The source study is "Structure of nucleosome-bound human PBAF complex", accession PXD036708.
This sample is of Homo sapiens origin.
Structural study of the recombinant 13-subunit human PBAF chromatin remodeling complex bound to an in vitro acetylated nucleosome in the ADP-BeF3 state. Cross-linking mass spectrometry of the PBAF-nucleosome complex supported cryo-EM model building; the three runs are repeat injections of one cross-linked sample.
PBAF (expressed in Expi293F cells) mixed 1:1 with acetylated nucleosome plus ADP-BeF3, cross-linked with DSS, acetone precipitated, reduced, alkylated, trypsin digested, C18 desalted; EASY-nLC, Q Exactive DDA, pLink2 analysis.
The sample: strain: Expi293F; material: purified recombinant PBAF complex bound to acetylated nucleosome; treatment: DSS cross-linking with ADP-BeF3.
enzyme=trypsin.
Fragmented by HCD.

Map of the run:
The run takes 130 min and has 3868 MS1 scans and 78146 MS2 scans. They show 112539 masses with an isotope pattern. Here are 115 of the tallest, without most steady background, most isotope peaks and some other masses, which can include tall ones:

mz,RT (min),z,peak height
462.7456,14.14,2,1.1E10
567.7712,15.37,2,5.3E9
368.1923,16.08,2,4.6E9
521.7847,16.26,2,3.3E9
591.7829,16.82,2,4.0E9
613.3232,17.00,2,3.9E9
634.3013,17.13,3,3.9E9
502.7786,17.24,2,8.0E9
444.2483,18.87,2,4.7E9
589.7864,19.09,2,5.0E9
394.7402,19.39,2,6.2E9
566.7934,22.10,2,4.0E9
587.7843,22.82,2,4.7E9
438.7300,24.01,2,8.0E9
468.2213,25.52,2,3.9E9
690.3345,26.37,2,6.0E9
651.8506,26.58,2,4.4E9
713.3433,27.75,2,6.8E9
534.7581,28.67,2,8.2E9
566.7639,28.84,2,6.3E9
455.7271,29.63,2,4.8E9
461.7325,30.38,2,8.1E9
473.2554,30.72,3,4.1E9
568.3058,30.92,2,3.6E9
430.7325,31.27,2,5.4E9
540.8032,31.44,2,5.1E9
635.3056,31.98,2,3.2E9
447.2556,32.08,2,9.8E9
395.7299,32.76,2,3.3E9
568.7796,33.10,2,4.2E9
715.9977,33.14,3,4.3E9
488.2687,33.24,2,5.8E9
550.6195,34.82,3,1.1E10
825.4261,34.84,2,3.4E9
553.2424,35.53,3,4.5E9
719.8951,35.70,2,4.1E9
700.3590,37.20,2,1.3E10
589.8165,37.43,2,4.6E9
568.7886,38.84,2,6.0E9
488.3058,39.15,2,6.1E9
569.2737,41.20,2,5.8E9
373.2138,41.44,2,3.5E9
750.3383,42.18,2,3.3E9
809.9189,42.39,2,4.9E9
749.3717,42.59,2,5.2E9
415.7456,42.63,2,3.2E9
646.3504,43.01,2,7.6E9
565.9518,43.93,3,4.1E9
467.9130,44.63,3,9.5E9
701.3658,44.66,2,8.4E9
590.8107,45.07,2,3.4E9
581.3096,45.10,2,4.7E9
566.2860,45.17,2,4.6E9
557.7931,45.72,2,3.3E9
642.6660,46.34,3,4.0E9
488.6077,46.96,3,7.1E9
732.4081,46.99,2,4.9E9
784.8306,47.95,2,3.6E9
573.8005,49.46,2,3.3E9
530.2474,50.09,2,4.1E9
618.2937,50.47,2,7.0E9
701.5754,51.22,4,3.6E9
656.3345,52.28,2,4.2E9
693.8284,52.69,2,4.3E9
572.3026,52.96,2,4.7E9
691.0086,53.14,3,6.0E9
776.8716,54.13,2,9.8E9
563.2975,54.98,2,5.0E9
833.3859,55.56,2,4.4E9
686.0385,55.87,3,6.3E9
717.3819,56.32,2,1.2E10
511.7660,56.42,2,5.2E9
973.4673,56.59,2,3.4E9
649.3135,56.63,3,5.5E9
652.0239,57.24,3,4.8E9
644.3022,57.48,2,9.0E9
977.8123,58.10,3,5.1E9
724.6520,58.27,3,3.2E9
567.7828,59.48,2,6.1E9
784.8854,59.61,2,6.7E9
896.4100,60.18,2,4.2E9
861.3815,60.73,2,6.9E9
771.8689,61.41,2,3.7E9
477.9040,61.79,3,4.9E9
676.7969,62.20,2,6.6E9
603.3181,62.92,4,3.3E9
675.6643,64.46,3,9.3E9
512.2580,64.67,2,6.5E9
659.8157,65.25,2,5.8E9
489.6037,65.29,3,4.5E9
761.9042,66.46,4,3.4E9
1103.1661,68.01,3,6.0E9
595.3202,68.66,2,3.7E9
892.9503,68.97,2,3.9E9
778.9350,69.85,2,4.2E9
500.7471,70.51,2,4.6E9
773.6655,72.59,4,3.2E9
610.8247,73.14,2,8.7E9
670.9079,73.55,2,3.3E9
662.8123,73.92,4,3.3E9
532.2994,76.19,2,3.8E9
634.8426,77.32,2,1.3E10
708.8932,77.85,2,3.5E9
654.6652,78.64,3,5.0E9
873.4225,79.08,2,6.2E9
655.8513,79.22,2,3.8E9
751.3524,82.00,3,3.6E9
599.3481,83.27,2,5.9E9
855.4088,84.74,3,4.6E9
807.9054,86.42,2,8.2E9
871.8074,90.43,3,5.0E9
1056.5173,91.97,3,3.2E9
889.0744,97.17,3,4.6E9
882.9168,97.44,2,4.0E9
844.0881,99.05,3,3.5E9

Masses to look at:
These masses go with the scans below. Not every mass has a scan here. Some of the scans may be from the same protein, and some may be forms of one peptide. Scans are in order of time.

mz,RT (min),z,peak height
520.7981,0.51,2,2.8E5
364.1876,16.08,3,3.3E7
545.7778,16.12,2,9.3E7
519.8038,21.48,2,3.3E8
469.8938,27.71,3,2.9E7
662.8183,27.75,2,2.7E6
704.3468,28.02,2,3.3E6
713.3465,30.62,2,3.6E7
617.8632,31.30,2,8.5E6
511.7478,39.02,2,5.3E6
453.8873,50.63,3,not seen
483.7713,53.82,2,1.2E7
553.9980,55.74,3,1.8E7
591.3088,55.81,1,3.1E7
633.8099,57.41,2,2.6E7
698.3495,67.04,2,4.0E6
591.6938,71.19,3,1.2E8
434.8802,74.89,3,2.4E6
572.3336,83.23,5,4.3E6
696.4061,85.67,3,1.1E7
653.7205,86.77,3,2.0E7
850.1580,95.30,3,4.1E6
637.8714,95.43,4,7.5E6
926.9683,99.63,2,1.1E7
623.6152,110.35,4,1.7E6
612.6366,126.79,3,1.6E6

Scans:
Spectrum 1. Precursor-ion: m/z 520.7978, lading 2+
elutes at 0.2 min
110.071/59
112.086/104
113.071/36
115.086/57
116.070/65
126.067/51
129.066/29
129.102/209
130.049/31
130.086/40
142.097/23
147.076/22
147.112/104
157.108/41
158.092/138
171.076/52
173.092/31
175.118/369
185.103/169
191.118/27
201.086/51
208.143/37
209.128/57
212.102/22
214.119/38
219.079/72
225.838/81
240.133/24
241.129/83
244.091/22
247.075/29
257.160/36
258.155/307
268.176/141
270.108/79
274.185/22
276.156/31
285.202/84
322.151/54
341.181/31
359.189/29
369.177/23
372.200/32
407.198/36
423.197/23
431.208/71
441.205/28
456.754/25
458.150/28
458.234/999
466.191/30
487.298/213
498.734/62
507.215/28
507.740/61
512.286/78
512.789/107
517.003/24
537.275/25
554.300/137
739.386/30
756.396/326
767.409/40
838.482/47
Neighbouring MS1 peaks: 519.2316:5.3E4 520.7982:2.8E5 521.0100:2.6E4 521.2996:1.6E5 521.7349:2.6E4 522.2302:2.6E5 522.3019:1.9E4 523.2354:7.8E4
Marked peaks:
y1 +R	175.118
y2 +V	274.185
y4 +VN	487.298
y7 +PGD	756.396
y8^2 +R	456.754
b2 +KR	285.202
b5 +PGD	554.300
b7 +VN	767.409
y1-H2O	157.108
y1-NH3	158.092
y2-NH3	257.160
b2-NH3	268.176
b5-NH3	537.275
p-NH3^2	512.286
internal PGD	270.108
internal PGDV	369.177
imm(R-NH3)	112.086
Proposed peptide: KRPGDVNVR
Confidence: 0.99
Protein: SWI/SNF-related matrix-associated actin-dependent regulator of chromatin subfamily D member 1 (SMARCD1, Q96GM5)

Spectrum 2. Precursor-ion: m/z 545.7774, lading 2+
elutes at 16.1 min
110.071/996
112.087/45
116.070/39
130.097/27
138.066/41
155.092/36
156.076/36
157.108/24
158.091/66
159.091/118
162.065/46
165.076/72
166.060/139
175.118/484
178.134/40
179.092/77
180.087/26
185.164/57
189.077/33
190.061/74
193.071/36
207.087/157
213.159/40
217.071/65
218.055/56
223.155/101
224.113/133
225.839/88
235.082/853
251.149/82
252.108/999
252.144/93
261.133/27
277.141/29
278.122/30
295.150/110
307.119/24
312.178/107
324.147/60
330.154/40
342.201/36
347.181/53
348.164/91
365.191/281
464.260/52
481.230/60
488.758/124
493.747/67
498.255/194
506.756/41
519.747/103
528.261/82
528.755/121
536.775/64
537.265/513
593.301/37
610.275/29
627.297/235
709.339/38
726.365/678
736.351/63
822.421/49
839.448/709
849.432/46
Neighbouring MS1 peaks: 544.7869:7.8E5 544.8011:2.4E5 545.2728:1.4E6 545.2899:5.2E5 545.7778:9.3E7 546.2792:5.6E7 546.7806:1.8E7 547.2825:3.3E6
Marked peaks:
y1 +R	175.118
y2 +H	312.178
y3 +W	498.255
y4 +E	627.297
y5 +V	726.365
y6 +L	839.448
y7^2 +H	488.758
b2 +NH	252.108
b3 +L	365.191
b4 +V	464.260
b5 +E	593.301
y1-H2O	157.108
y1-NH3	158.091
y2-NH3	295.150
y3-NH3	481.230
y4-NH3	610.275
y5-NH3	709.339
y6-NH3	822.421
b2-NH3	235.082
b3-H2O	347.181
b3-NH3	348.164
a2	224.113
p-H2O^2	536.775
p-NH3^2	537.265
internal LV-CO	185.164
internal LV	213.159
internal HL-CO	223.155
internal HL	251.149
internal WH	324.147
internal LVE	342.201
imm(H)	110.071
imm(R-NH3)	112.087
imm(W)	159.091
Proposed peptide: NHLVEWHR
Confidence: 0.99
Protein: SWI/SNF-related matrix-associated actin-dependent regulator of chromatin subfamily D member 1 (SMARCD1, Q96GM5) (or a close relative)

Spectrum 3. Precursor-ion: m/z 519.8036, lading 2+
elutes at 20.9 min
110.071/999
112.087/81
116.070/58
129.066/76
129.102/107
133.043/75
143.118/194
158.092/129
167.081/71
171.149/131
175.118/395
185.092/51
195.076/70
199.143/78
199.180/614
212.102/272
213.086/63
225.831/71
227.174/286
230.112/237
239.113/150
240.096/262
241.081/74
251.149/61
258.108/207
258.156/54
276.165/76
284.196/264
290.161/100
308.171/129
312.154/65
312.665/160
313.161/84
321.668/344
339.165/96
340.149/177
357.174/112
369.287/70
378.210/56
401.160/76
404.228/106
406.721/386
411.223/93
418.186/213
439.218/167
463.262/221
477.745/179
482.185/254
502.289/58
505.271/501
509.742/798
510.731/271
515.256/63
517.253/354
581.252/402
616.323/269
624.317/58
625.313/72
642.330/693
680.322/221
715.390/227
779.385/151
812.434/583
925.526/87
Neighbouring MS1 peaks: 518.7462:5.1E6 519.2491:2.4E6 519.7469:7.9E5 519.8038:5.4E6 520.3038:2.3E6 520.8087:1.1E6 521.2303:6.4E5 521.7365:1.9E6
Marked peaks:
y1 +R	175.118
y2 +T	276.165
y3 +Q	404.228
y4 +T	505.271
y5 +H	642.330
y5^2	321.668
y6^2 +I	378.210
y7 +G	812.434
y7^2	406.721
y8 +L	925.526
y8^2	463.262
b2 +LL	227.174
b3 +G	284.196
y1-NH3	158.092
y2-H2O	258.156
y5-H2O	624.317
y5-H2O^2	312.665
a2	199.180
internal TQ-H2O	212.102
internal TQ	230.112
internal HT	239.113
internal IH	251.149
internal GIH	308.171
imm(H)	110.071
imm(R-NH3)	112.087
Proposed peptide: LLGIHTQTR
Confidence: 0.99
Protein: SWI/SNF-related matrix-associated actin-dependent regulator of chromatin subfamily D member 1 (SMARCD1, Q96GM5)

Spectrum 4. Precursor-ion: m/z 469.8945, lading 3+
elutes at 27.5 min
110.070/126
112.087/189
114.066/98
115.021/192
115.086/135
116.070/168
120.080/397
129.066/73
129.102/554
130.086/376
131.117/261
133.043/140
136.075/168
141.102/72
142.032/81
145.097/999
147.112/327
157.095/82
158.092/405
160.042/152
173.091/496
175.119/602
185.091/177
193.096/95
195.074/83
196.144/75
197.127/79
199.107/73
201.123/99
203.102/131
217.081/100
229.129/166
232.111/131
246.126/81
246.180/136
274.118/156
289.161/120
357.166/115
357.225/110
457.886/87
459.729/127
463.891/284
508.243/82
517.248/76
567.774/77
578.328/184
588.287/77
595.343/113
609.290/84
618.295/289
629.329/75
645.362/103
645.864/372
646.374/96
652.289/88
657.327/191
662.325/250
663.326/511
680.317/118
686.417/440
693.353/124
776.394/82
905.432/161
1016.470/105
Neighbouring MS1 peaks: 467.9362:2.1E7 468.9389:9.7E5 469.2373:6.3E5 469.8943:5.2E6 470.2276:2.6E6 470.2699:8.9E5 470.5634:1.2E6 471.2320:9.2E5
Marked peaks:
y1 +K	147.112
y2 +V	246.180
y5 +GFQ	578.328
y6 +D	693.353
y7 +T(-h2o)	776.394
y8 +E	905.432
y9^2 +Q	517.248
y10^2 +T	567.774
y11^2 +T	618.295
b2 +TA	173.091
y1-H2O	129.102
y1-NH3	130.086
y9-NH3	1016.470
y9-H2O^2	508.243
y11-H2O^2	609.290
a2	145.097
p-H2O^3	463.891
imm(F)	120.080
Proposed peptide: TATTQET(-h2o)DGFQVK
Confidence: 0.75
Close rivals: TATTQE(-h2o)TDGFQVK - 0.10
Localization is not certain.
Protein: SWI/SNF-related matrix-associated actin-dependent regulator of chromatin subfamily D member 1 (SMARCD1, Q96GM5)

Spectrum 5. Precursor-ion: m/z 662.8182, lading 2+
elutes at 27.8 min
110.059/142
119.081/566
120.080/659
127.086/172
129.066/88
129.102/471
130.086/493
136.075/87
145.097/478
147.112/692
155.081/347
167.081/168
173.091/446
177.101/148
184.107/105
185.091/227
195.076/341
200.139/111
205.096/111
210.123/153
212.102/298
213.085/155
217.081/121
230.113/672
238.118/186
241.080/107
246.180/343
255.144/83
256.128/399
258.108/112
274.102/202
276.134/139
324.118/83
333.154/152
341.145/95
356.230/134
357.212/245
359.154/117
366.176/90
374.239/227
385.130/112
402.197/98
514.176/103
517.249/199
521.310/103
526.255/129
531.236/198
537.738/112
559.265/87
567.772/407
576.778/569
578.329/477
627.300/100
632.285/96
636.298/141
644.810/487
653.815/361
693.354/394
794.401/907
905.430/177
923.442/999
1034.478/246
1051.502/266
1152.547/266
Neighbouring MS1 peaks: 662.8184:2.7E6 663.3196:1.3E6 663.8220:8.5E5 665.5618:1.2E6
Marked peaks:
y1 +K	147.112
y2 +V	246.180
y3 +Q	374.239
y4 +F	521.310
y5 +G	578.329
y6 +D	693.354
y7 +T	794.401
y8 +E	923.442
y9 +Q	1051.502
y9^2	526.255
y10 +T	1152.547
y10^2	576.778
y11^2 +T	627.300
b2 +AT	173.091
b4 +TQ	402.197
b5 +E	531.236
b6 +T	632.285
y1-H2O	129.102
y1-NH3	130.086
y3-H2O	356.230
y3-NH3	357.212
y8-H2O	905.430
y9-NH3	1034.478
y9-H2O^2	517.249
y10-H2O^2	567.772
b2-H2O	155.081
b3-H2O	256.128
a2	145.097
p-H2O^2	653.815
internal GF-CO	177.101
internal GF	205.096
internal TQ-H2O	212.102
internal TD	217.081
internal TQ	230.113
internal QE	258.108
internal TDG	274.102
internal FQ	276.134
internal GFQ	333.154
internal TQE-H2O	341.145
internal TQE	359.154
imm(F)	120.080
Proposed peptide: ATTQETDGFQVK
Confidence: 0.99
Protein: SWI/SNF-related matrix-associated actin-dependent regulator of chromatin subfamily D member 1 (SMARCD1, Q96GM5)

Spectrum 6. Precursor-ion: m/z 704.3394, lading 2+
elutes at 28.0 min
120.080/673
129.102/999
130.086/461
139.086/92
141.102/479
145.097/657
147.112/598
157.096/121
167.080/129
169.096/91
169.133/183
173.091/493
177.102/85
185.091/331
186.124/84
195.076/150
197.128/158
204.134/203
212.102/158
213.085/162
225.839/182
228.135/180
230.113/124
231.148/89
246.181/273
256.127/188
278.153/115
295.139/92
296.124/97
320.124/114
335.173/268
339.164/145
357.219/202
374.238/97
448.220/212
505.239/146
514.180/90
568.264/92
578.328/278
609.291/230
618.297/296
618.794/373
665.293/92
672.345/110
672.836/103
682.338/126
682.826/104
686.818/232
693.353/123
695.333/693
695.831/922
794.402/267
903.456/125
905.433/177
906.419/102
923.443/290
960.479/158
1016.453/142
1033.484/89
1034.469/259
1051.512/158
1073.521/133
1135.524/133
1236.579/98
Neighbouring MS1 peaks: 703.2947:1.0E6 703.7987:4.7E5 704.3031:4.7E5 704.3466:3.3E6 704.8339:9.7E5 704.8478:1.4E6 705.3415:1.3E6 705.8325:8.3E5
Relative to scan 5, this peptide measures about 83.04 Da heavier. The peaks in common include scan 5's y1, y2, y3, y5, y6, y7 and y8. Moved by the same mass, divided by the ion's charge: that scan's b2 to 256.127 (b3 here), y10^2 to 618.297 (y11^2 here).
Marked peaks:
y1 +K	147.112
y2 +V	246.181
y3 +Q	374.238
y5 +GF	578.328
y6 +D	693.353
y7 +T	794.402
y8 +E	923.443
y11^2 +T(-h2o)TQ	618.297
b2 +TA	173.091
b3 +T(-h2o)	256.127
y1-H2O	129.102
y1-NH3	130.086
y8-H2O	905.433
y8-NH3	906.419
y9-H2O	1033.484
y9-NH3	1034.469
y10-NH3	1135.524
y10-NH3^2	568.264
y11-H2O^2	609.291
b4-H2O	339.164
a2	145.097
a3	228.135
p-H2O^2	695.333
p-NH3^2	695.831
internal T(-h2o)T-CO	157.096
internal T(-h2o)T-H2O	167.080
internal T(-h2o)T	185.091
internal TQ-H2O	212.102
internal TQ	230.113
internal DGF	320.124
imm(F)	120.080
y11^2 13C	618.794
Proposed peptide: TAT(-h2o)TQETDGFQVK
Confidence: 0.60
Close rivals: TATT(-h2o)QETDGFQVK - 0.30
Localization is not certain.
Protein: SWI/SNF-related matrix-associated actin-dependent regulator of chromatin subfamily D member 1 (SMARCD1, Q96GM5)

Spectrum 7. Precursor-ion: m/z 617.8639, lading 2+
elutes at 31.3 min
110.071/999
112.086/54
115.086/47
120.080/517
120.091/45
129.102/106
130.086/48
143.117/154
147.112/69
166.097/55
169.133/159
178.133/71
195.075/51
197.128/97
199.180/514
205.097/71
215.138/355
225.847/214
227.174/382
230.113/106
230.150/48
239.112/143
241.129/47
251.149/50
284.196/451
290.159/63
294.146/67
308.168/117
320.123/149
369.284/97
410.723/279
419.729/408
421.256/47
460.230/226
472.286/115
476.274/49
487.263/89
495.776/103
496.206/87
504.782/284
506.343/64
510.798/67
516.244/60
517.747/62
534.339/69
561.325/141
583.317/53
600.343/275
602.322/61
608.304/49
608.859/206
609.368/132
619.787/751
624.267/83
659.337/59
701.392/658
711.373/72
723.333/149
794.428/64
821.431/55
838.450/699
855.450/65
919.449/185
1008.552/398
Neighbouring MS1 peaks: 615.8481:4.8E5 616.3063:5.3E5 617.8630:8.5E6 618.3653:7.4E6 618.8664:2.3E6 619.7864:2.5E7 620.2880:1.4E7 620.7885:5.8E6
Relative to scan 3, this peptide measures about 196.12 Da heavier. Recurring here: that scan's b2 and b3. Moved by the same mass, divided by the ion's charge: that scan's y2 to 472.286 (y4 here), y3 to 600.343 (y5 here), y4 to 701.392 (y6 here), y5 to 838.450 (y7 here), y5^2 to 419.729 (y7^2 here).
Marked peaks:
y2 +PV	215.138
y4 +TR	472.286
y5 +Q	600.343
y6 +T	701.392
y7 +H	838.450
y7^2	419.729
y8^2 +I	476.274
y9 +G	1008.552
y9^2	504.782
y10^2 +L	561.325
b2 +LL	227.174
b3 +G	284.196
b5 +IH	534.339
b9^2	510.798
y2-H2O	197.128
y5-NH3	583.317
y7-NH3	821.431
y7-H2O^2	410.723
y9-H2O^2	495.776
a2	199.180
a5	506.343
p-H2O^2	608.859
internal TQ	230.113
internal HT	239.112
internal IH	251.149
internal GIH	308.168
internal LGIH	421.256
internal TQTR	487.263
imm(H)	110.071
imm(R-NH3)	112.086
Proposed peptide: LLGIHTQTRPV
Confidence: 0.99
Protein: SWI/SNF-related matrix-associated actin-dependent regulator of chromatin subfamily D member 1 (SMARCD1, Q96GM5)

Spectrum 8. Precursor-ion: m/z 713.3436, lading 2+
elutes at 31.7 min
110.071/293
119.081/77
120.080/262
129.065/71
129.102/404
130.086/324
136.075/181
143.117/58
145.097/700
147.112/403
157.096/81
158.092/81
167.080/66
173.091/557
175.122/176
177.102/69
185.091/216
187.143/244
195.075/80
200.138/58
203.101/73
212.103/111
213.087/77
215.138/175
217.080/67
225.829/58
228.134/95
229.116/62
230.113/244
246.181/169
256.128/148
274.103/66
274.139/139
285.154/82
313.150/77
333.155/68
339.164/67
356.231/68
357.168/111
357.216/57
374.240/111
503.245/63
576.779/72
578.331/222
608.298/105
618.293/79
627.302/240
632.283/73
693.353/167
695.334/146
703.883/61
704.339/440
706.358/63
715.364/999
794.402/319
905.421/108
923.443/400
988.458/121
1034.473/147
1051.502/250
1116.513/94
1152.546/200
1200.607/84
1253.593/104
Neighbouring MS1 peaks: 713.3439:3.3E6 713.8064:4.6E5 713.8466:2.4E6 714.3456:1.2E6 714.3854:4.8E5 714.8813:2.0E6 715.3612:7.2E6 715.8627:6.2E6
Against scan 5, this peptide measures about 101.05 Da heavier. The peaks in common include that scan's y5, y6, y7, y8, y9, y10, y10^2 and y11^2. Shifted by that mass: scan 5's b2 to 274.139 (b3 here), b4 to 503.245 (b5 here), b5 to 632.283 (b6 here).
Marked peaks:
y1 +K	147.112
y2 +V	246.181
y3 +Q	374.240
y5 +GF	578.331
y6 +D	693.353
y7 +T	794.402
y8 +E	923.443
y9 +Q	1051.502
y10 +T	1152.546
y10^2	576.779
y11 +T	1253.593
y11^2	627.302
b2 +TA	173.091
b3 +T	274.139
b5 +TQ	503.245
b6 +E	632.283
y1-H2O	129.102
y1-NH3	130.086
y3-H2O	356.231
y3-NH3	357.216
y9-NH3	1034.473
y11-H2O^2	618.293
b3-H2O	256.128
a2	145.097
p-H2O^2	704.339
internal TT-H2O	185.091
internal QV-CO	200.138
internal TT	203.101
internal TQ-H2O	212.103
internal TD	217.080
internal QV	228.134
internal TQ	230.113
internal TDG	274.103
internal GFQ	333.155
imm(F)	120.080
Proposed peptide: TATTQETDGFQVK
Confidence: 0.99
Protein: SWI/SNF-related matrix-associated actin-dependent regulator of chromatin subfamily D member 1 (SMARCD1, Q96GM5)

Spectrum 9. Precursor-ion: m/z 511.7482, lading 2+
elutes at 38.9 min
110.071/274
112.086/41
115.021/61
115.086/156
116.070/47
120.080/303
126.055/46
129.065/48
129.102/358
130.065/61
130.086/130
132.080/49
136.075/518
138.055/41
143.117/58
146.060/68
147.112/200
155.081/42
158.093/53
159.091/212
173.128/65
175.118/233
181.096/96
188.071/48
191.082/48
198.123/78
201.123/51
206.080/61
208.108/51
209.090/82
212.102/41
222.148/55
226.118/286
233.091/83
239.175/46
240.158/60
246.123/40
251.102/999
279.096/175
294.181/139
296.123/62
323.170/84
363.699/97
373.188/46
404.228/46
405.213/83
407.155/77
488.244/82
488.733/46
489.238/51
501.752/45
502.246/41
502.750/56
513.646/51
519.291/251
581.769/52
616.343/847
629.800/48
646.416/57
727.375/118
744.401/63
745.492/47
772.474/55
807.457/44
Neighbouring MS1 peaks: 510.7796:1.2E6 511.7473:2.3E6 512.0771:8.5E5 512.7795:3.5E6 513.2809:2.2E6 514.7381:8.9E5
Marked peaks:
y1 +K	147.112
y2 +F	294.181
y4 +PQ	519.291
y5 +P	616.343
y6 +Q	744.401
b2 +DY	279.096
b3 +Q	407.155
y1-H2O	129.102
y1-NH3	130.086
y3-H2O	404.228
y3-NH3	405.213
y6-NH3	727.375
a2	251.102
internal QP-CO	198.123
internal QP	226.118
internal QPP	323.170
internal PQF	373.188
imm(F)	120.080
imm(Y)	136.075
Proposed peptide: DYQPPQFK
Confidence: 0.98
Protein: SWI/SNF-related matrix-associated actin-dependent regulator of chromatin subfamily D member 1 (SMARCD1, Q96GM5) (or a close relative)

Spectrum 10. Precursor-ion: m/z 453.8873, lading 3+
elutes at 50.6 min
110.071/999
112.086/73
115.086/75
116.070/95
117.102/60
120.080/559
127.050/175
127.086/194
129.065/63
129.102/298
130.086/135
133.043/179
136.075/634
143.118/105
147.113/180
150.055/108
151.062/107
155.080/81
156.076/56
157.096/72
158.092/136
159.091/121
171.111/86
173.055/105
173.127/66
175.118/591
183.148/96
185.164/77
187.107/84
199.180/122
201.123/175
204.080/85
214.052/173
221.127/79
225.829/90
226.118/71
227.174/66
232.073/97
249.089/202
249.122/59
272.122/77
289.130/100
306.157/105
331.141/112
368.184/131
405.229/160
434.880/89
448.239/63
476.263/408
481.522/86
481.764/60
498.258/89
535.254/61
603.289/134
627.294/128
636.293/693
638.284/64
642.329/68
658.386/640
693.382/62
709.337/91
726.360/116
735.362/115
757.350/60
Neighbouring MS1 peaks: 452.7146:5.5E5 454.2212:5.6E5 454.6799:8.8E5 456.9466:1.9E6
Compared with scan 2, the neutral mass is about 269.10 Da heavier. Recurring here: that scan's y1, y3, y4 and y5.
Marked peaks:
y1 +R	175.118
y3 +WH	498.258
y4 +E	627.294
y5 +V	726.360
y9^2	603.289
y10^3 +P	434.880
b2 +GP	155.080
y1-NH3	158.092
y5-NH3	709.337
a2	127.086
imm(H)	110.071
imm(R-NH3)	112.086
imm(W)	159.091
Proposed peptide: GPDNHLVEWHR
Confidence: 0.98
Protein: SWI/SNF-related matrix-associated actin-dependent regulator of chromatin subfamily D member 1 (SMARCD1, Q96GM5) (or a close relative)

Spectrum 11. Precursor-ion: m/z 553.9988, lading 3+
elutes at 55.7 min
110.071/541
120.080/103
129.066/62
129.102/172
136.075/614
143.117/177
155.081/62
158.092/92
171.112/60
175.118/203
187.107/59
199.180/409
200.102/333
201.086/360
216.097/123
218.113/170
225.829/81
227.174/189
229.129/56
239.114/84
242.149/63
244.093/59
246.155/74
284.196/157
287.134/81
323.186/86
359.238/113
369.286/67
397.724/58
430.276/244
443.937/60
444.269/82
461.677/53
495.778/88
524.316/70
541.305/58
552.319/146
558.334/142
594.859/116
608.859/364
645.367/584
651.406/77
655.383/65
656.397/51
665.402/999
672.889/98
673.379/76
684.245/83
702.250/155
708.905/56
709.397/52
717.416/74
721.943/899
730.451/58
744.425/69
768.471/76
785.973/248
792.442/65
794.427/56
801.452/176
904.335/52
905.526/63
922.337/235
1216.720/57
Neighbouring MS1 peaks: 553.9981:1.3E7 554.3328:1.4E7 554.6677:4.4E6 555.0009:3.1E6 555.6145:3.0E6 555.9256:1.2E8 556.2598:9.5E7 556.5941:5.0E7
Relative to scan 7, the neutral mass is about 425.26 Da heavier. Recurring here: that scan's b2 and b3. Moved by the same mass, divided by the ion's charge: that scan's y9^2 to 717.416 (y13^2 here).
Marked peaks:
y2 +QA	218.113
y13^2	717.416
b2 +LL	227.174
b3 +G	284.196
b11	1216.720
b11^2	608.859
b12^2 +I	665.402
b13^2 +I	721.943
b14^2 +Q	785.973
y2-H2O	200.102
y2-NH3	201.086
y13-NH3^2	708.905
b12-H2O^2	656.397
a2	199.180
internal LG-CO	143.117
internal LG	171.112
internal HT	239.114
internal IQ	242.149
imm(H)	110.071
Proposed peptide: LLGIHTQTRPVIIQA
Confidence: 0.90
Protein: SWI/SNF-related matrix-associated actin-dependent regulator of chromatin subfamily D member 1 (SMARCD1, Q96GM5)

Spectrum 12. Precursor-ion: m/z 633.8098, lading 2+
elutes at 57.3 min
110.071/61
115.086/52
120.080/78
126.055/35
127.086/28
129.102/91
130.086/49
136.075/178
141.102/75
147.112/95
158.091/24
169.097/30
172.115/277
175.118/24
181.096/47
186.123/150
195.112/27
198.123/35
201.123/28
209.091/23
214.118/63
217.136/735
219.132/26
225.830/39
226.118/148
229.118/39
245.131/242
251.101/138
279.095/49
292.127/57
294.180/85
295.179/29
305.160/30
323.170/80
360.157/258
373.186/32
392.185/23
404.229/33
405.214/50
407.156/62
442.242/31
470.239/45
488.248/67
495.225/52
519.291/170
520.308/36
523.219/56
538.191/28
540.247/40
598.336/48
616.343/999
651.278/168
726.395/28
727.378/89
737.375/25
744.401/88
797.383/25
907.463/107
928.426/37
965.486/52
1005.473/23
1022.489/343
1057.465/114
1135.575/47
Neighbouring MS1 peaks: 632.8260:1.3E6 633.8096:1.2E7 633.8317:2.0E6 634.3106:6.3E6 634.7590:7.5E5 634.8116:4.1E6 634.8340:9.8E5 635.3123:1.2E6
Against scan 9, the neutral mass is about 244.12 Da heavier. Shared peaks include scan 9's y1, y2, y4, y5 and y6. Moved by the same mass: scan 9's b2 to 523.219 (b4 here), b3 to 651.278 (b5 here).
Marked peaks:
y1 +K	147.112
y2 +F	294.180
y4 +PQ	519.291
y5 +P	616.343
y6 +Q	744.401
y7 +Y	907.463
y8 +D	1022.489
y9 +L	1135.575
b2 +ML	245.131
b3 +D	360.157
b4 +Y	523.219
b5 +Q	651.278
y1-H2O	129.102
y1-NH3	130.086
y3-H2O	404.229
y3-NH3	405.214
y6-NH3	727.378
a2	217.136
a4	495.225
internal PP	195.112
internal QP-CO	198.123
internal LD-CO	201.123
internal QP	226.118
internal LD	229.118
internal DY-CO	251.101
internal DY	279.095
internal YQ	292.127
internal QPP	323.170
internal PQF	373.186
internal DYQ	407.156
internal PPQF	470.239
imm(F)	120.080
imm(Y)	136.075
Proposed peptide: MLDYQPPQFK
Confidence: 0.99
Protein: SWI/SNF-related matrix-associated actin-dependent regulator of chromatin subfamily D member 1 (SMARCD1, Q96GM5) (or a close relative)

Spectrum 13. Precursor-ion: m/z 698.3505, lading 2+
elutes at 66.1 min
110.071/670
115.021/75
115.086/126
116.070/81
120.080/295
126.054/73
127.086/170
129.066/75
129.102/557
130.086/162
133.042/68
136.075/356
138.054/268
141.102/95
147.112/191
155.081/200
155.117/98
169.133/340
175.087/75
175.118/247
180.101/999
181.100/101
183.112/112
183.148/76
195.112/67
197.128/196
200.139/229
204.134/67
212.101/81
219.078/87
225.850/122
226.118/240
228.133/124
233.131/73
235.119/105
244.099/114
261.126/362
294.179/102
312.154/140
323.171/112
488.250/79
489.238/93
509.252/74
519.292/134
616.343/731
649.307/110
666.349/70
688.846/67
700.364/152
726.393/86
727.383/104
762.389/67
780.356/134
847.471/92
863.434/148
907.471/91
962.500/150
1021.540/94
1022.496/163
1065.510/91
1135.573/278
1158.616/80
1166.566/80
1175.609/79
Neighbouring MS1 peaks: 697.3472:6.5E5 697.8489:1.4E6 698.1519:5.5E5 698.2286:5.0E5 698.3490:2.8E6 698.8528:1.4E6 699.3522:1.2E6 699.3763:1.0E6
Against scan 12, this peptide measures about 129.08 Da heavier. Recurring here: scan 12's y1, y2, y4, y5, y7, y8 and y9. Shifted by that mass: scan 12's b3 to 489.238 (b4 here), b5 to 780.356 (b6 here).
Marked peaks:
y1 +K	147.112
y2 +F	294.179
y4 +PQ	519.292
y5 +P	616.343
y7 +YQ	907.471
y8 +D	1022.496
y9 +L	1135.573
b2 +LM(ox)	261.126
b4 +LD	489.238
b6 +YQ	780.356
y1-H2O	129.102
y1-NH3	130.086
y6-NH3	727.383
b2-CH4SO	197.128
a2	233.131
p-CH4SO^2	666.349
internal QPP	323.171
imm(F)	120.080
imm(Y)	136.075
Proposed peptide: LM(ox)LDYQPPQFK
Confidence: 0.99
Protein: SWI/SNF-related matrix-associated actin-dependent regulator of chromatin subfamily D member 1 (SMARCD1, Q96GM5) (or a close relative)

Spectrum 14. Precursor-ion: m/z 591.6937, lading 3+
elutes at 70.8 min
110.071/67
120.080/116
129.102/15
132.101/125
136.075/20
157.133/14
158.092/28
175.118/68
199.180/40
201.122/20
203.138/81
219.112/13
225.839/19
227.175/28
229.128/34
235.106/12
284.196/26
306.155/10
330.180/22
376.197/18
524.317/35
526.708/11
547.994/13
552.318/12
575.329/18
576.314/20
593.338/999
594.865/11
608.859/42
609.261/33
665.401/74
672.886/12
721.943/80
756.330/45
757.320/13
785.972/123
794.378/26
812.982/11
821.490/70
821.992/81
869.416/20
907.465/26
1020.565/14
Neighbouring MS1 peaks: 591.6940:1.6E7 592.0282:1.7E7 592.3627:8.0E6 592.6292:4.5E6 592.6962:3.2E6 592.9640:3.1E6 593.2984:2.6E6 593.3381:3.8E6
Against scan 11, this peptide measures about 113.08 Da heavier. Recurring here: that scan's b2, b3, b11^2, b12^2, b13^2 and b14^2.
Marked peaks:
y1 +L	132.101
y2 +A	203.138
b2 +LL	227.175
b3 +G	284.196
b11^2	608.859
b12^2 +I	665.401
b13^2 +I	721.943
b14^2 +Q	785.972
b15^2 +A	821.490
b15-NH3^2	812.982
a2	199.180
imm(H)	110.071
b15^2 13C	821.992
Proposed peptide: LLGIHTQTRPVIIQAL
Confidence: 0.90
Protein: SWI/SNF-related matrix-associated actin-dependent regulator of chromatin subfamily D member 1 (SMARCD1, Q96GM5)

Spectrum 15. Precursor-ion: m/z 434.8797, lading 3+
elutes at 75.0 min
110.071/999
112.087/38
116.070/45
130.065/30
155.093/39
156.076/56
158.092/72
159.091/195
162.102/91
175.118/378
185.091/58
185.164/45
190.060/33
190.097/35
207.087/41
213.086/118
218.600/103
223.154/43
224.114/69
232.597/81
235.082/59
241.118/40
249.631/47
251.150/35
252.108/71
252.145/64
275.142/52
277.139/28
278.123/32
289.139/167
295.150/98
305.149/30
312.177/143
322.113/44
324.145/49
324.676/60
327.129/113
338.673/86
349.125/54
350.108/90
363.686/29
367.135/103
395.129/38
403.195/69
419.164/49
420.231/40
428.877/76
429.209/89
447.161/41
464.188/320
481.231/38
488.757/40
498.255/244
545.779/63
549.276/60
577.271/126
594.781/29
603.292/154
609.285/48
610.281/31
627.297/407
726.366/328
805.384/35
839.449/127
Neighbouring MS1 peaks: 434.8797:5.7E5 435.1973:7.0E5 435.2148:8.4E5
Compared with scan 10, the neutral mass is about 57.02 Da lighter. Recurring here: that scan's y1, y3, y4, y5 and y9^2.
Marked peaks:
y1 +R	175.118
y2 +H	312.177
y3 +W	498.255
y3^2	249.631
y4 +E	627.297
y5 +V	726.366
y5^2	363.686
y6 +L	839.449
y6^2	420.231
y7^2 +H	488.757
y8^2 +N	545.779
y9^2 +D	603.292
b2 +PD	213.086
b3 +N	327.129
b4 +H	464.188
b4^2	232.597
b5 +L	577.271
b5^2	289.139
b6^2 +V	338.673
b7 +E	805.384
b7^2	403.195
y1-NH3	158.092
y2-NH3	295.150
y3-NH3	481.231
y3-NH3^2	241.118
y4-H2O	609.285
y4-H2O^2	305.149
y9-NH3^2	594.781
b4-NH3	447.161
a2	185.091
a5	549.276
p-H2O^3	428.877
p-NH3^3	429.209
internal HL-CO	223.154
internal NH-CO	224.114
internal HL	251.150
internal NH	252.108
internal WH	324.145
internal DNH	367.135
imm(H)	110.071
imm(R-NH3)	112.087
imm(W)	159.091
Proposed peptide: PDNHLVEWHR
Confidence: 0.99
Protein: SWI/SNF-related matrix-associated actin-dependent regulator of chromatin subfamily D member 1 (SMARCD1, Q96GM5) (or a close relative)

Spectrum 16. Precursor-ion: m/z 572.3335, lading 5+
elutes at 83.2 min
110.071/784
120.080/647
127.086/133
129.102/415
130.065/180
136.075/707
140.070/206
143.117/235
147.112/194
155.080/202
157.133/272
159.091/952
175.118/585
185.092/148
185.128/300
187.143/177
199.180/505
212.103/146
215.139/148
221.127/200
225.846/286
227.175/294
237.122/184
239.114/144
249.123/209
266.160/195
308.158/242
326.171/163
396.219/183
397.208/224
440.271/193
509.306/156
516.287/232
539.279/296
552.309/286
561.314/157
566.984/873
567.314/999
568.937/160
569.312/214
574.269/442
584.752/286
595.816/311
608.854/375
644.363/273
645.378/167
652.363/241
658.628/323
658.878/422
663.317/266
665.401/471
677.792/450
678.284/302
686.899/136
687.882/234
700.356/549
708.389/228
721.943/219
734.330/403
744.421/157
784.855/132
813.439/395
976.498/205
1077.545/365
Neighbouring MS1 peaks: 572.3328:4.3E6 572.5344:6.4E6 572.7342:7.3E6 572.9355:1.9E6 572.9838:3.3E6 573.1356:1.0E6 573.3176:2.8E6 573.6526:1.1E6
Relative to scan 14, the neutral mass is about 1084.57 Da heavier. Shared peaks include scan 14's b2, b11^2, b12^2 and b13^2.
Marked peaks:
y1 +K	147.112
y10^2	644.363
y11^2 +Q	708.389
b2 +LL	227.175
b11^2	608.854
b12^2 +I	665.401
b13^2 +I	721.943
y1-H2O	129.102
y2-H2O	266.160
a2	199.180
imm(H)	110.071
imm(Y)	136.075
imm(W)	159.091
Proposed peptide: LLGIHTQTRPVIIQALWQYIKTHK
Confidence: 0.90
Protein: SWI/SNF-related matrix-associated actin-dependent regulator of chromatin subfamily D member 1 (SMARCD1, Q96GM5)

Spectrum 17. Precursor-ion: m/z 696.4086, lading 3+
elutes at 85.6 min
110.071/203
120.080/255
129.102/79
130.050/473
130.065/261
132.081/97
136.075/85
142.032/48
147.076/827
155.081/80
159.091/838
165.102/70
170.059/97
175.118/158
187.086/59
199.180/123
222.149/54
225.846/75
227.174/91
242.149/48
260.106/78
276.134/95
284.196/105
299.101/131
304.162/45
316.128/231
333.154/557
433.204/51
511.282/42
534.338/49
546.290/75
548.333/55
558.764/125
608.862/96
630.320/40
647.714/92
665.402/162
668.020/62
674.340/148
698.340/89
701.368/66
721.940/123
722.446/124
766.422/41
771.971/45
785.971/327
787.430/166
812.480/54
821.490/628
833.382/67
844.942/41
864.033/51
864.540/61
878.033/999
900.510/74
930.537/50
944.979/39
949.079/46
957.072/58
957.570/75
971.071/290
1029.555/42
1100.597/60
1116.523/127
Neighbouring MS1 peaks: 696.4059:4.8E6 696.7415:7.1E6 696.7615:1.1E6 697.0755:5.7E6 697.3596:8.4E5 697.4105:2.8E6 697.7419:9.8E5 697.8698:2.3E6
Against scan 14, this peptide measures about 314.14 Da heavier. Shared peaks include that scan's b2, b3, b11^2, b12^2, b13^2, b14^2 and b15^2.
Marked peaks:
y1 +Q	147.076
y2 +W	333.154
b2 +LL	227.174
b3 +G	284.196
b5 +IH	534.338
b11^2	608.862
b12^2 +I	665.402
b13^2 +I	721.940
b14^2 +Q	785.971
b15^2 +A	821.490
b16^2 +L	878.033
b17^2 +W	971.071
y1-NH3	130.050
y2-NH3	316.128
b15-H2O^2	812.480
a2	199.180
internal IQ	242.149
imm(H)	110.071
imm(W)	159.091
b13^2 13C	722.446
Proposed peptide: LLGIHTQTRPVIIQALWQ
Confidence: 0.99
Protein: SWI/SNF-related matrix-associated actin-dependent regulator of chromatin subfamily D member 1 (SMARCD1, Q96GM5)

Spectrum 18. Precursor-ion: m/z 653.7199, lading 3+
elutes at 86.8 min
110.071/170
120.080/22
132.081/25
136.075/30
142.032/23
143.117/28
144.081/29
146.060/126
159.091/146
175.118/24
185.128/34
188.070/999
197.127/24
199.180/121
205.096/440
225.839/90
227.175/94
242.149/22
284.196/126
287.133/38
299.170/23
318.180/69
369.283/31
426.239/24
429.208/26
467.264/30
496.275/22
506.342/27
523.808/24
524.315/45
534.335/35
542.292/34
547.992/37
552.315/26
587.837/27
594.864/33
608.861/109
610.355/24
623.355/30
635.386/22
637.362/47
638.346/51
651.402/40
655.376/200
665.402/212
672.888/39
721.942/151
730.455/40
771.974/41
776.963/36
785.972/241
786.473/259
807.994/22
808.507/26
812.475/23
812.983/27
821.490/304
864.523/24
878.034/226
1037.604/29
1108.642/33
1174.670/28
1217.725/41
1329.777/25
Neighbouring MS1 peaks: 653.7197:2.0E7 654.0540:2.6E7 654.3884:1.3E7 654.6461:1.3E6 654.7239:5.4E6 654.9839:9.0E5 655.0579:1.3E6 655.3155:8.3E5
Against scan 17, this peptide measures about 128.07 Da lighter. The peaks in common include scan 17's b3, b5, b11^2, b12^2, b13^2, b14^2, b15^2 and b16^2.
Marked peaks:
y1 +W	205.096
y2 +L	318.180
b2 +LL	227.175
b3 +G	284.196
b5 +IH	534.335
b6 +T	635.386
b11^2	608.861
b12^2 +I	665.402
b13^2 +I	721.942
b14^2 +Q	785.972
b15^2 +A	821.490
b16^2 +L	878.034
b14-H2O^2	776.963
b15-NH3^2	812.983
a2	199.180
a5	506.342
internal AL	185.128
internal PV	197.127
internal IQ	242.149
imm(H)	110.071
imm(W)	159.091
b14^2 13C	786.473
Proposed peptide: LLGIHTQTRPVIIQALW
Confidence: 0.99
Protein: SWI/SNF-related matrix-associated actin-dependent regulator of chromatin subfamily D member 1 (SMARCD1, Q96GM5)

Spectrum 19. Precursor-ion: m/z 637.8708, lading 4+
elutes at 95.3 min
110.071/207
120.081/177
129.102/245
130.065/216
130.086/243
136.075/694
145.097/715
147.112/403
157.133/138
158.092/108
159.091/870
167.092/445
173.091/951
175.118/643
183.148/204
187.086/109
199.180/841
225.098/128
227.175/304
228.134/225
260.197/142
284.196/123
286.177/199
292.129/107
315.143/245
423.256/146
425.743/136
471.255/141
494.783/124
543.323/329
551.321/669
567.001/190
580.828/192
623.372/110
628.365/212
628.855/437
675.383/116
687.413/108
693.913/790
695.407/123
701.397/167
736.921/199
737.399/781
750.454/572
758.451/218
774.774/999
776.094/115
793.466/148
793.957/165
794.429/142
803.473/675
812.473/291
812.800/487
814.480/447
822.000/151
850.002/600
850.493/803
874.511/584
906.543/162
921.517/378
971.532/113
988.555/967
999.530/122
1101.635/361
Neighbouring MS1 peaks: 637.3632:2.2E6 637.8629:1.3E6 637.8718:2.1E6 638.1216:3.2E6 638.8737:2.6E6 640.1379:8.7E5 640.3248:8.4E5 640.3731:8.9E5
Marked peaks: -
Proposed peptide: no reliable match

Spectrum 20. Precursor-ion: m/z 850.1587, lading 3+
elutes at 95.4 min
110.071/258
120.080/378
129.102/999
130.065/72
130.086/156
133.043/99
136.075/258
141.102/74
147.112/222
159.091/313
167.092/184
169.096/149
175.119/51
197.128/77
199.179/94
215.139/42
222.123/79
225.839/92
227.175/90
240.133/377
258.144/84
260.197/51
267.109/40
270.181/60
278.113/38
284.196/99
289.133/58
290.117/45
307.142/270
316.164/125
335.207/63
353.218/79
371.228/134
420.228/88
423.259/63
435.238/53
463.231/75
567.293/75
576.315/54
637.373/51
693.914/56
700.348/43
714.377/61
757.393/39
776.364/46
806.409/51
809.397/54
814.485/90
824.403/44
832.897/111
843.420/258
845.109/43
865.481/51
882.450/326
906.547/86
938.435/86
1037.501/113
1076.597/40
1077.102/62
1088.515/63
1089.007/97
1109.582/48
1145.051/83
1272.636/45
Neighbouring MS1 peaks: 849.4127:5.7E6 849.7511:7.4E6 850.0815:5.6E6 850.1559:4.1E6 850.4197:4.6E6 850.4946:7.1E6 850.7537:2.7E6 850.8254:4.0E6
Against scan 7, the neutral mass is about 1313.74 Da heavier. Shared peaks include scan 7's b2 and b3. Moved by the same mass, divided by the ion's charge: that scan's y7^2 to 1076.597 (y17^2 here).
Marked peaks:
y1 +K	147.112
y2 +I	260.197
y3 +Y	423.259
y17^2	1076.597
b2 +LL	227.175
b3 +G	284.196
b11^2	637.373
b12^2 +I	693.914
b14^2 +IQ	814.485
b16^2 +AL	906.547
y1-H2O	129.102
y1-NH3	130.086
a2	199.179
imm(H)	110.071
imm(Y)	136.075
imm(W)	159.091
y17^2 13C	1077.102
Proposed peptide: LLGIH(cam)TQTRPVIIQALWQYIK
Confidence: 0.50
Close rivals: (cam)-LLGIHTQTRPVIIQALWQYIK - 0.05
Localization is not certain.
Protein: SWI/SNF-related matrix-associated actin-dependent regulator of chromatin subfamily D member 1 (SMARCD1, Q96GM5), if the peptide is right

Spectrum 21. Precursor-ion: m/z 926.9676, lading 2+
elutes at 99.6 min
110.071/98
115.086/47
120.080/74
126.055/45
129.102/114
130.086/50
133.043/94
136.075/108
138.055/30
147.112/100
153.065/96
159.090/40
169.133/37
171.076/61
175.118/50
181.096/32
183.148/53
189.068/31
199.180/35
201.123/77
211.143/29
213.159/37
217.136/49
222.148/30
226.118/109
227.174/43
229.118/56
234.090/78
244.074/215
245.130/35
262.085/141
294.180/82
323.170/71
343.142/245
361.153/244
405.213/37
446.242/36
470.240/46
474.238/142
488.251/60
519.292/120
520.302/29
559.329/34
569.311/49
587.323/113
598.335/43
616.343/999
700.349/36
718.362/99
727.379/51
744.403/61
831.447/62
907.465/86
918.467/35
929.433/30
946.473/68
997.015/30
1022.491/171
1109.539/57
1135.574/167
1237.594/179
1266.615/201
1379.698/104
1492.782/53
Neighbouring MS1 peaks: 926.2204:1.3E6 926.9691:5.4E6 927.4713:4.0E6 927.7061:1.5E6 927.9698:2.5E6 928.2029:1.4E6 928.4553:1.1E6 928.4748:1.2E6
Against scan 12, this peptide measures about 586.32 Da heavier. Shared peaks include scan 12's y1, y2, y4, y5, y6, y7, y8 and y9. Moved by the same mass: that scan's b2 to 831.447 (b7 here), b3 to 946.473 (b8 here), b4 to 1109.539 (b9 here), b5 to 1237.594 (b10 here).
Marked peaks:
y1 +K	147.112
y2 +F	294.180
y4 +PQ	519.292
y5 +P	616.343
y6 +Q	744.403
y7 +Y	907.465
y8 +D	1022.491
y9 +L	1135.574
y10 +M	1266.615
y11 +L	1379.698
y12 +L	1492.782
b2 +C(cam)T	262.085
b3 +V	361.153
b4 +L	474.238
b5 +L	587.323
b6 +M	718.362
b7 +L	831.447
b8 +D	946.473
b9 +Y	1109.539
b10 +Q	1237.594
y1-H2O	129.102
y1-NH3	130.086
y3-NH3	405.213
y6-NH3	727.379
b2-H2O	244.074
b3-H2O	343.142
b5-H2O	569.311
b6-H2O	700.349
a1	133.043
a2	234.090
a4	446.242
a5	559.329
internal LL-CO	199.180
internal TV	201.123
internal VL	213.159
internal LM-CO	217.136
internal QP	226.118
internal LL	227.174
internal LD	229.118
internal LM	245.130
internal QPP	323.170
internal PPQF	470.240
imm(F)	120.080
imm(Y)	136.075
Proposed peptide: C(cam)TVLLMLDYQPPQFK
Confidence: 0.99
Protein: SWI/SNF-related matrix-associated actin-dependent regulator of chromatin subfamily D member 1 (SMARCD1, Q96GM5)

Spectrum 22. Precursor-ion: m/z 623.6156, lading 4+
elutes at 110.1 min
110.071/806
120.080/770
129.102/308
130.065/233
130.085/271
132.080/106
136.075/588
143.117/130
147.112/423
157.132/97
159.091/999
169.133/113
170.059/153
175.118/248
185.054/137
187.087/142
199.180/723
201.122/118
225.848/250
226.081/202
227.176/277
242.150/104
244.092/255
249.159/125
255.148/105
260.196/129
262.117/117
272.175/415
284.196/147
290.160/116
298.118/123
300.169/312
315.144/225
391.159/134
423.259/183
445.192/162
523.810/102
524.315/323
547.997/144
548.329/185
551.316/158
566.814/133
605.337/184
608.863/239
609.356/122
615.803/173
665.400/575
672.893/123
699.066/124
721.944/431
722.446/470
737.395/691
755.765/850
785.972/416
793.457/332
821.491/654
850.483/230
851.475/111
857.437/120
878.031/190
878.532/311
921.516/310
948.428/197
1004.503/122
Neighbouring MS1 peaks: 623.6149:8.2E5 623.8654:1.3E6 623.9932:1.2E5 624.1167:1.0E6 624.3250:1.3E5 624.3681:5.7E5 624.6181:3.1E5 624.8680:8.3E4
Compared with scan 16, this peptide measures about 366.20 Da lighter. The peaks in common include scan 16's b2, b11^2, b12^2, b13^2 and y1.
Marked peaks:
y1 +K	147.112
y2 +I	260.196
y3 +Y	423.259
y4 +Q	551.316
y5 +W	737.395
y6 +L	850.483
y7 +A	921.516
y17^3	699.066
y19^3 +GI	755.765
y20^3 +L	793.457
b2 +LL	227.176
b3 +G	284.196
b11^2	608.863
b12^2 +I	665.400
b13^2 +I	721.944
b14^2 +Q	785.972
b14^3	524.315
b15^2 +A	821.491
b15^3	547.997
b16^2 +L	878.031
y1-H2O	129.102
y1-NH3	130.085
a2	199.180
internal IQ	242.150
internal LW-CO	272.175
internal LW	300.169
internal WQ	315.144
imm(H)	110.071
imm(Y)	136.075
imm(W)	159.091
b15^3 13C	548.329
b13^2 13C	722.446
b16^2 13C	878.532
Proposed peptide: LLGIHTQTRPVIIQALWQYIK
Confidence: 0.99
Protein: SWI/SNF-related matrix-associated actin-dependent regulator of chromatin subfamily D member 1 (SMARCD1, Q96GM5)

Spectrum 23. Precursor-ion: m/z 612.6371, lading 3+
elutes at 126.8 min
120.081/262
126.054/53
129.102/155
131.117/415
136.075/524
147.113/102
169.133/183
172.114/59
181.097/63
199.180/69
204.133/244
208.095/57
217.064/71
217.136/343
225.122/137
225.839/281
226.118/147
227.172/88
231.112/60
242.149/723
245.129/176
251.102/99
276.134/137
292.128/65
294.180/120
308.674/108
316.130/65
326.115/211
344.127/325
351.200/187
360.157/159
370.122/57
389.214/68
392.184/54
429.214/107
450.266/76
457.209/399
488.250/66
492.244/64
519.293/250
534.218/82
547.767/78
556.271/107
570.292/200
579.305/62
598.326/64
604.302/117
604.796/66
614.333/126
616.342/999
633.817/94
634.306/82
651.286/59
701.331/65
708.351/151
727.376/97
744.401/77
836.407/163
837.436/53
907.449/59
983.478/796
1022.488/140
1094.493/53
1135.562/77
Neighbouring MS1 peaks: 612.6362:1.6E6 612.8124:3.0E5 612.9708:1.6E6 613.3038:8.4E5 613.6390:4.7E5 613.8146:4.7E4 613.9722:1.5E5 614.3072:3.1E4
Relative to scan 21, the neutral mass is about 17.03 Da lighter. Recurring here: scan 21's y1, y2, y4, y5, y6, y8 and y9. Moved by the same mass: scan 21's b3 to 344.127, b4 to 457.209, b5 to 570.292, b6 to 701.331.
Marked peaks:
y1 +K	147.113
y2 +F	294.180
y4 +PQ	519.293
y5 +P	616.342
y5^2	308.674
y6 +Q	744.401
y8 +DY	1022.488
y9 +L	1135.562
y10^2 +M	633.817
b3 +C(pyrocam)TV	344.127
b4 +L	457.209
b5 +L	570.292
b6 +M	701.331
y1-H2O	129.102
y6-NH3	727.376
b3-H2O	326.115
a2	217.064
a3	316.130
a4	429.214
internal MLD	360.157
imm(F)	120.081
imm(Y)	136.075
Proposed peptide: C(pyrocam)TVLLMLDYQPPQFK
Confidence: 0.70
Protein: SWI/SNF-related matrix-associated actin-dependent regulator of chromatin subfamily D member 1 (SMARCD1, Q96GM5), if the peptide is right

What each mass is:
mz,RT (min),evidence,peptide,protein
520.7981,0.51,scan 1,KRPGDVNVR,SMARCD1
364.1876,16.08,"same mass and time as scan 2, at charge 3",NHLVEWHR,SMARCD1 (or a close relative)
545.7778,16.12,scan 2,NHLVEWHR,SMARCD1 (or a close relative)
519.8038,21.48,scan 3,LLGIHTQTR,SMARCD1
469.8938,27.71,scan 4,TATTQET(-h2o)DGFQVK (site uncertain),SMARCD1
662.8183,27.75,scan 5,ATTQETDGFQVK,SMARCD1
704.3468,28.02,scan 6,TAT(-h2o)TQETDGFQVK (site uncertain),SMARCD1
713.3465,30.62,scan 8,TATTQETDGFQVK,SMARCD1
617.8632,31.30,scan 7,LLGIHTQTRPV,SMARCD1
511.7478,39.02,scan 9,DYQPPQFK,SMARCD1 (or a close relative)
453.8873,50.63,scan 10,GPDNHLVEWHR,SMARCD1 (or a close relative)
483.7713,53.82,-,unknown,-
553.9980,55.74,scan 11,LLGIHTQTRPVIIQA,SMARCD1
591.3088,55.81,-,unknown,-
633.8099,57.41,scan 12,MLDYQPPQFK,SMARCD1 (or a close relative)
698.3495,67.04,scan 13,LM(ox)LDYQPPQFK,SMARCD1 (or a close relative)
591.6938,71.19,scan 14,LLGIHTQTRPVIIQAL,SMARCD1
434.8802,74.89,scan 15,PDNHLVEWHR,SMARCD1 (or a close relative)
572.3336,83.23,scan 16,LLGIHTQTRPVIIQALWQYIKTHK,SMARCD1
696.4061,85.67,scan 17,LLGIHTQTRPVIIQALWQ,SMARCD1
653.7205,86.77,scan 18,LLGIHTQTRPVIIQALW,SMARCD1
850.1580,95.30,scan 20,LLGIH(cam)TQTRPVIIQALWQYIK (uncertain),"SMARCD1, if the peptide is right"
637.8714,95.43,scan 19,unknown,-
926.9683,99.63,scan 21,C(cam)TVLLMLDYQPPQFK,SMARCD1
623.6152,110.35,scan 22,LLGIHTQTRPVIIQALWQYIK,SMARCD1
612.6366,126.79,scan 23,C(pyrocam)TVLLMLDYQPPQFK (uncertain),"SMARCD1, if the peptide is right"

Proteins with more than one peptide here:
- Scans 1, 2, 3, 4, 5, 6, 7, 8, 9, 10, 11, 12, 13, 14, 15, 16, 17, 18, 21 and 22: 18 peptides of SWI/SNF-related matrix-associated actin-dependent regulator of chromatin subfamily D member 1 (SMARCD1, Q96GM5). These scans cover residues 250-296 and 304-327 of its 515 residues. 6 of the peptides could also come from a close relative. Scans 20 and 23 may belong here too.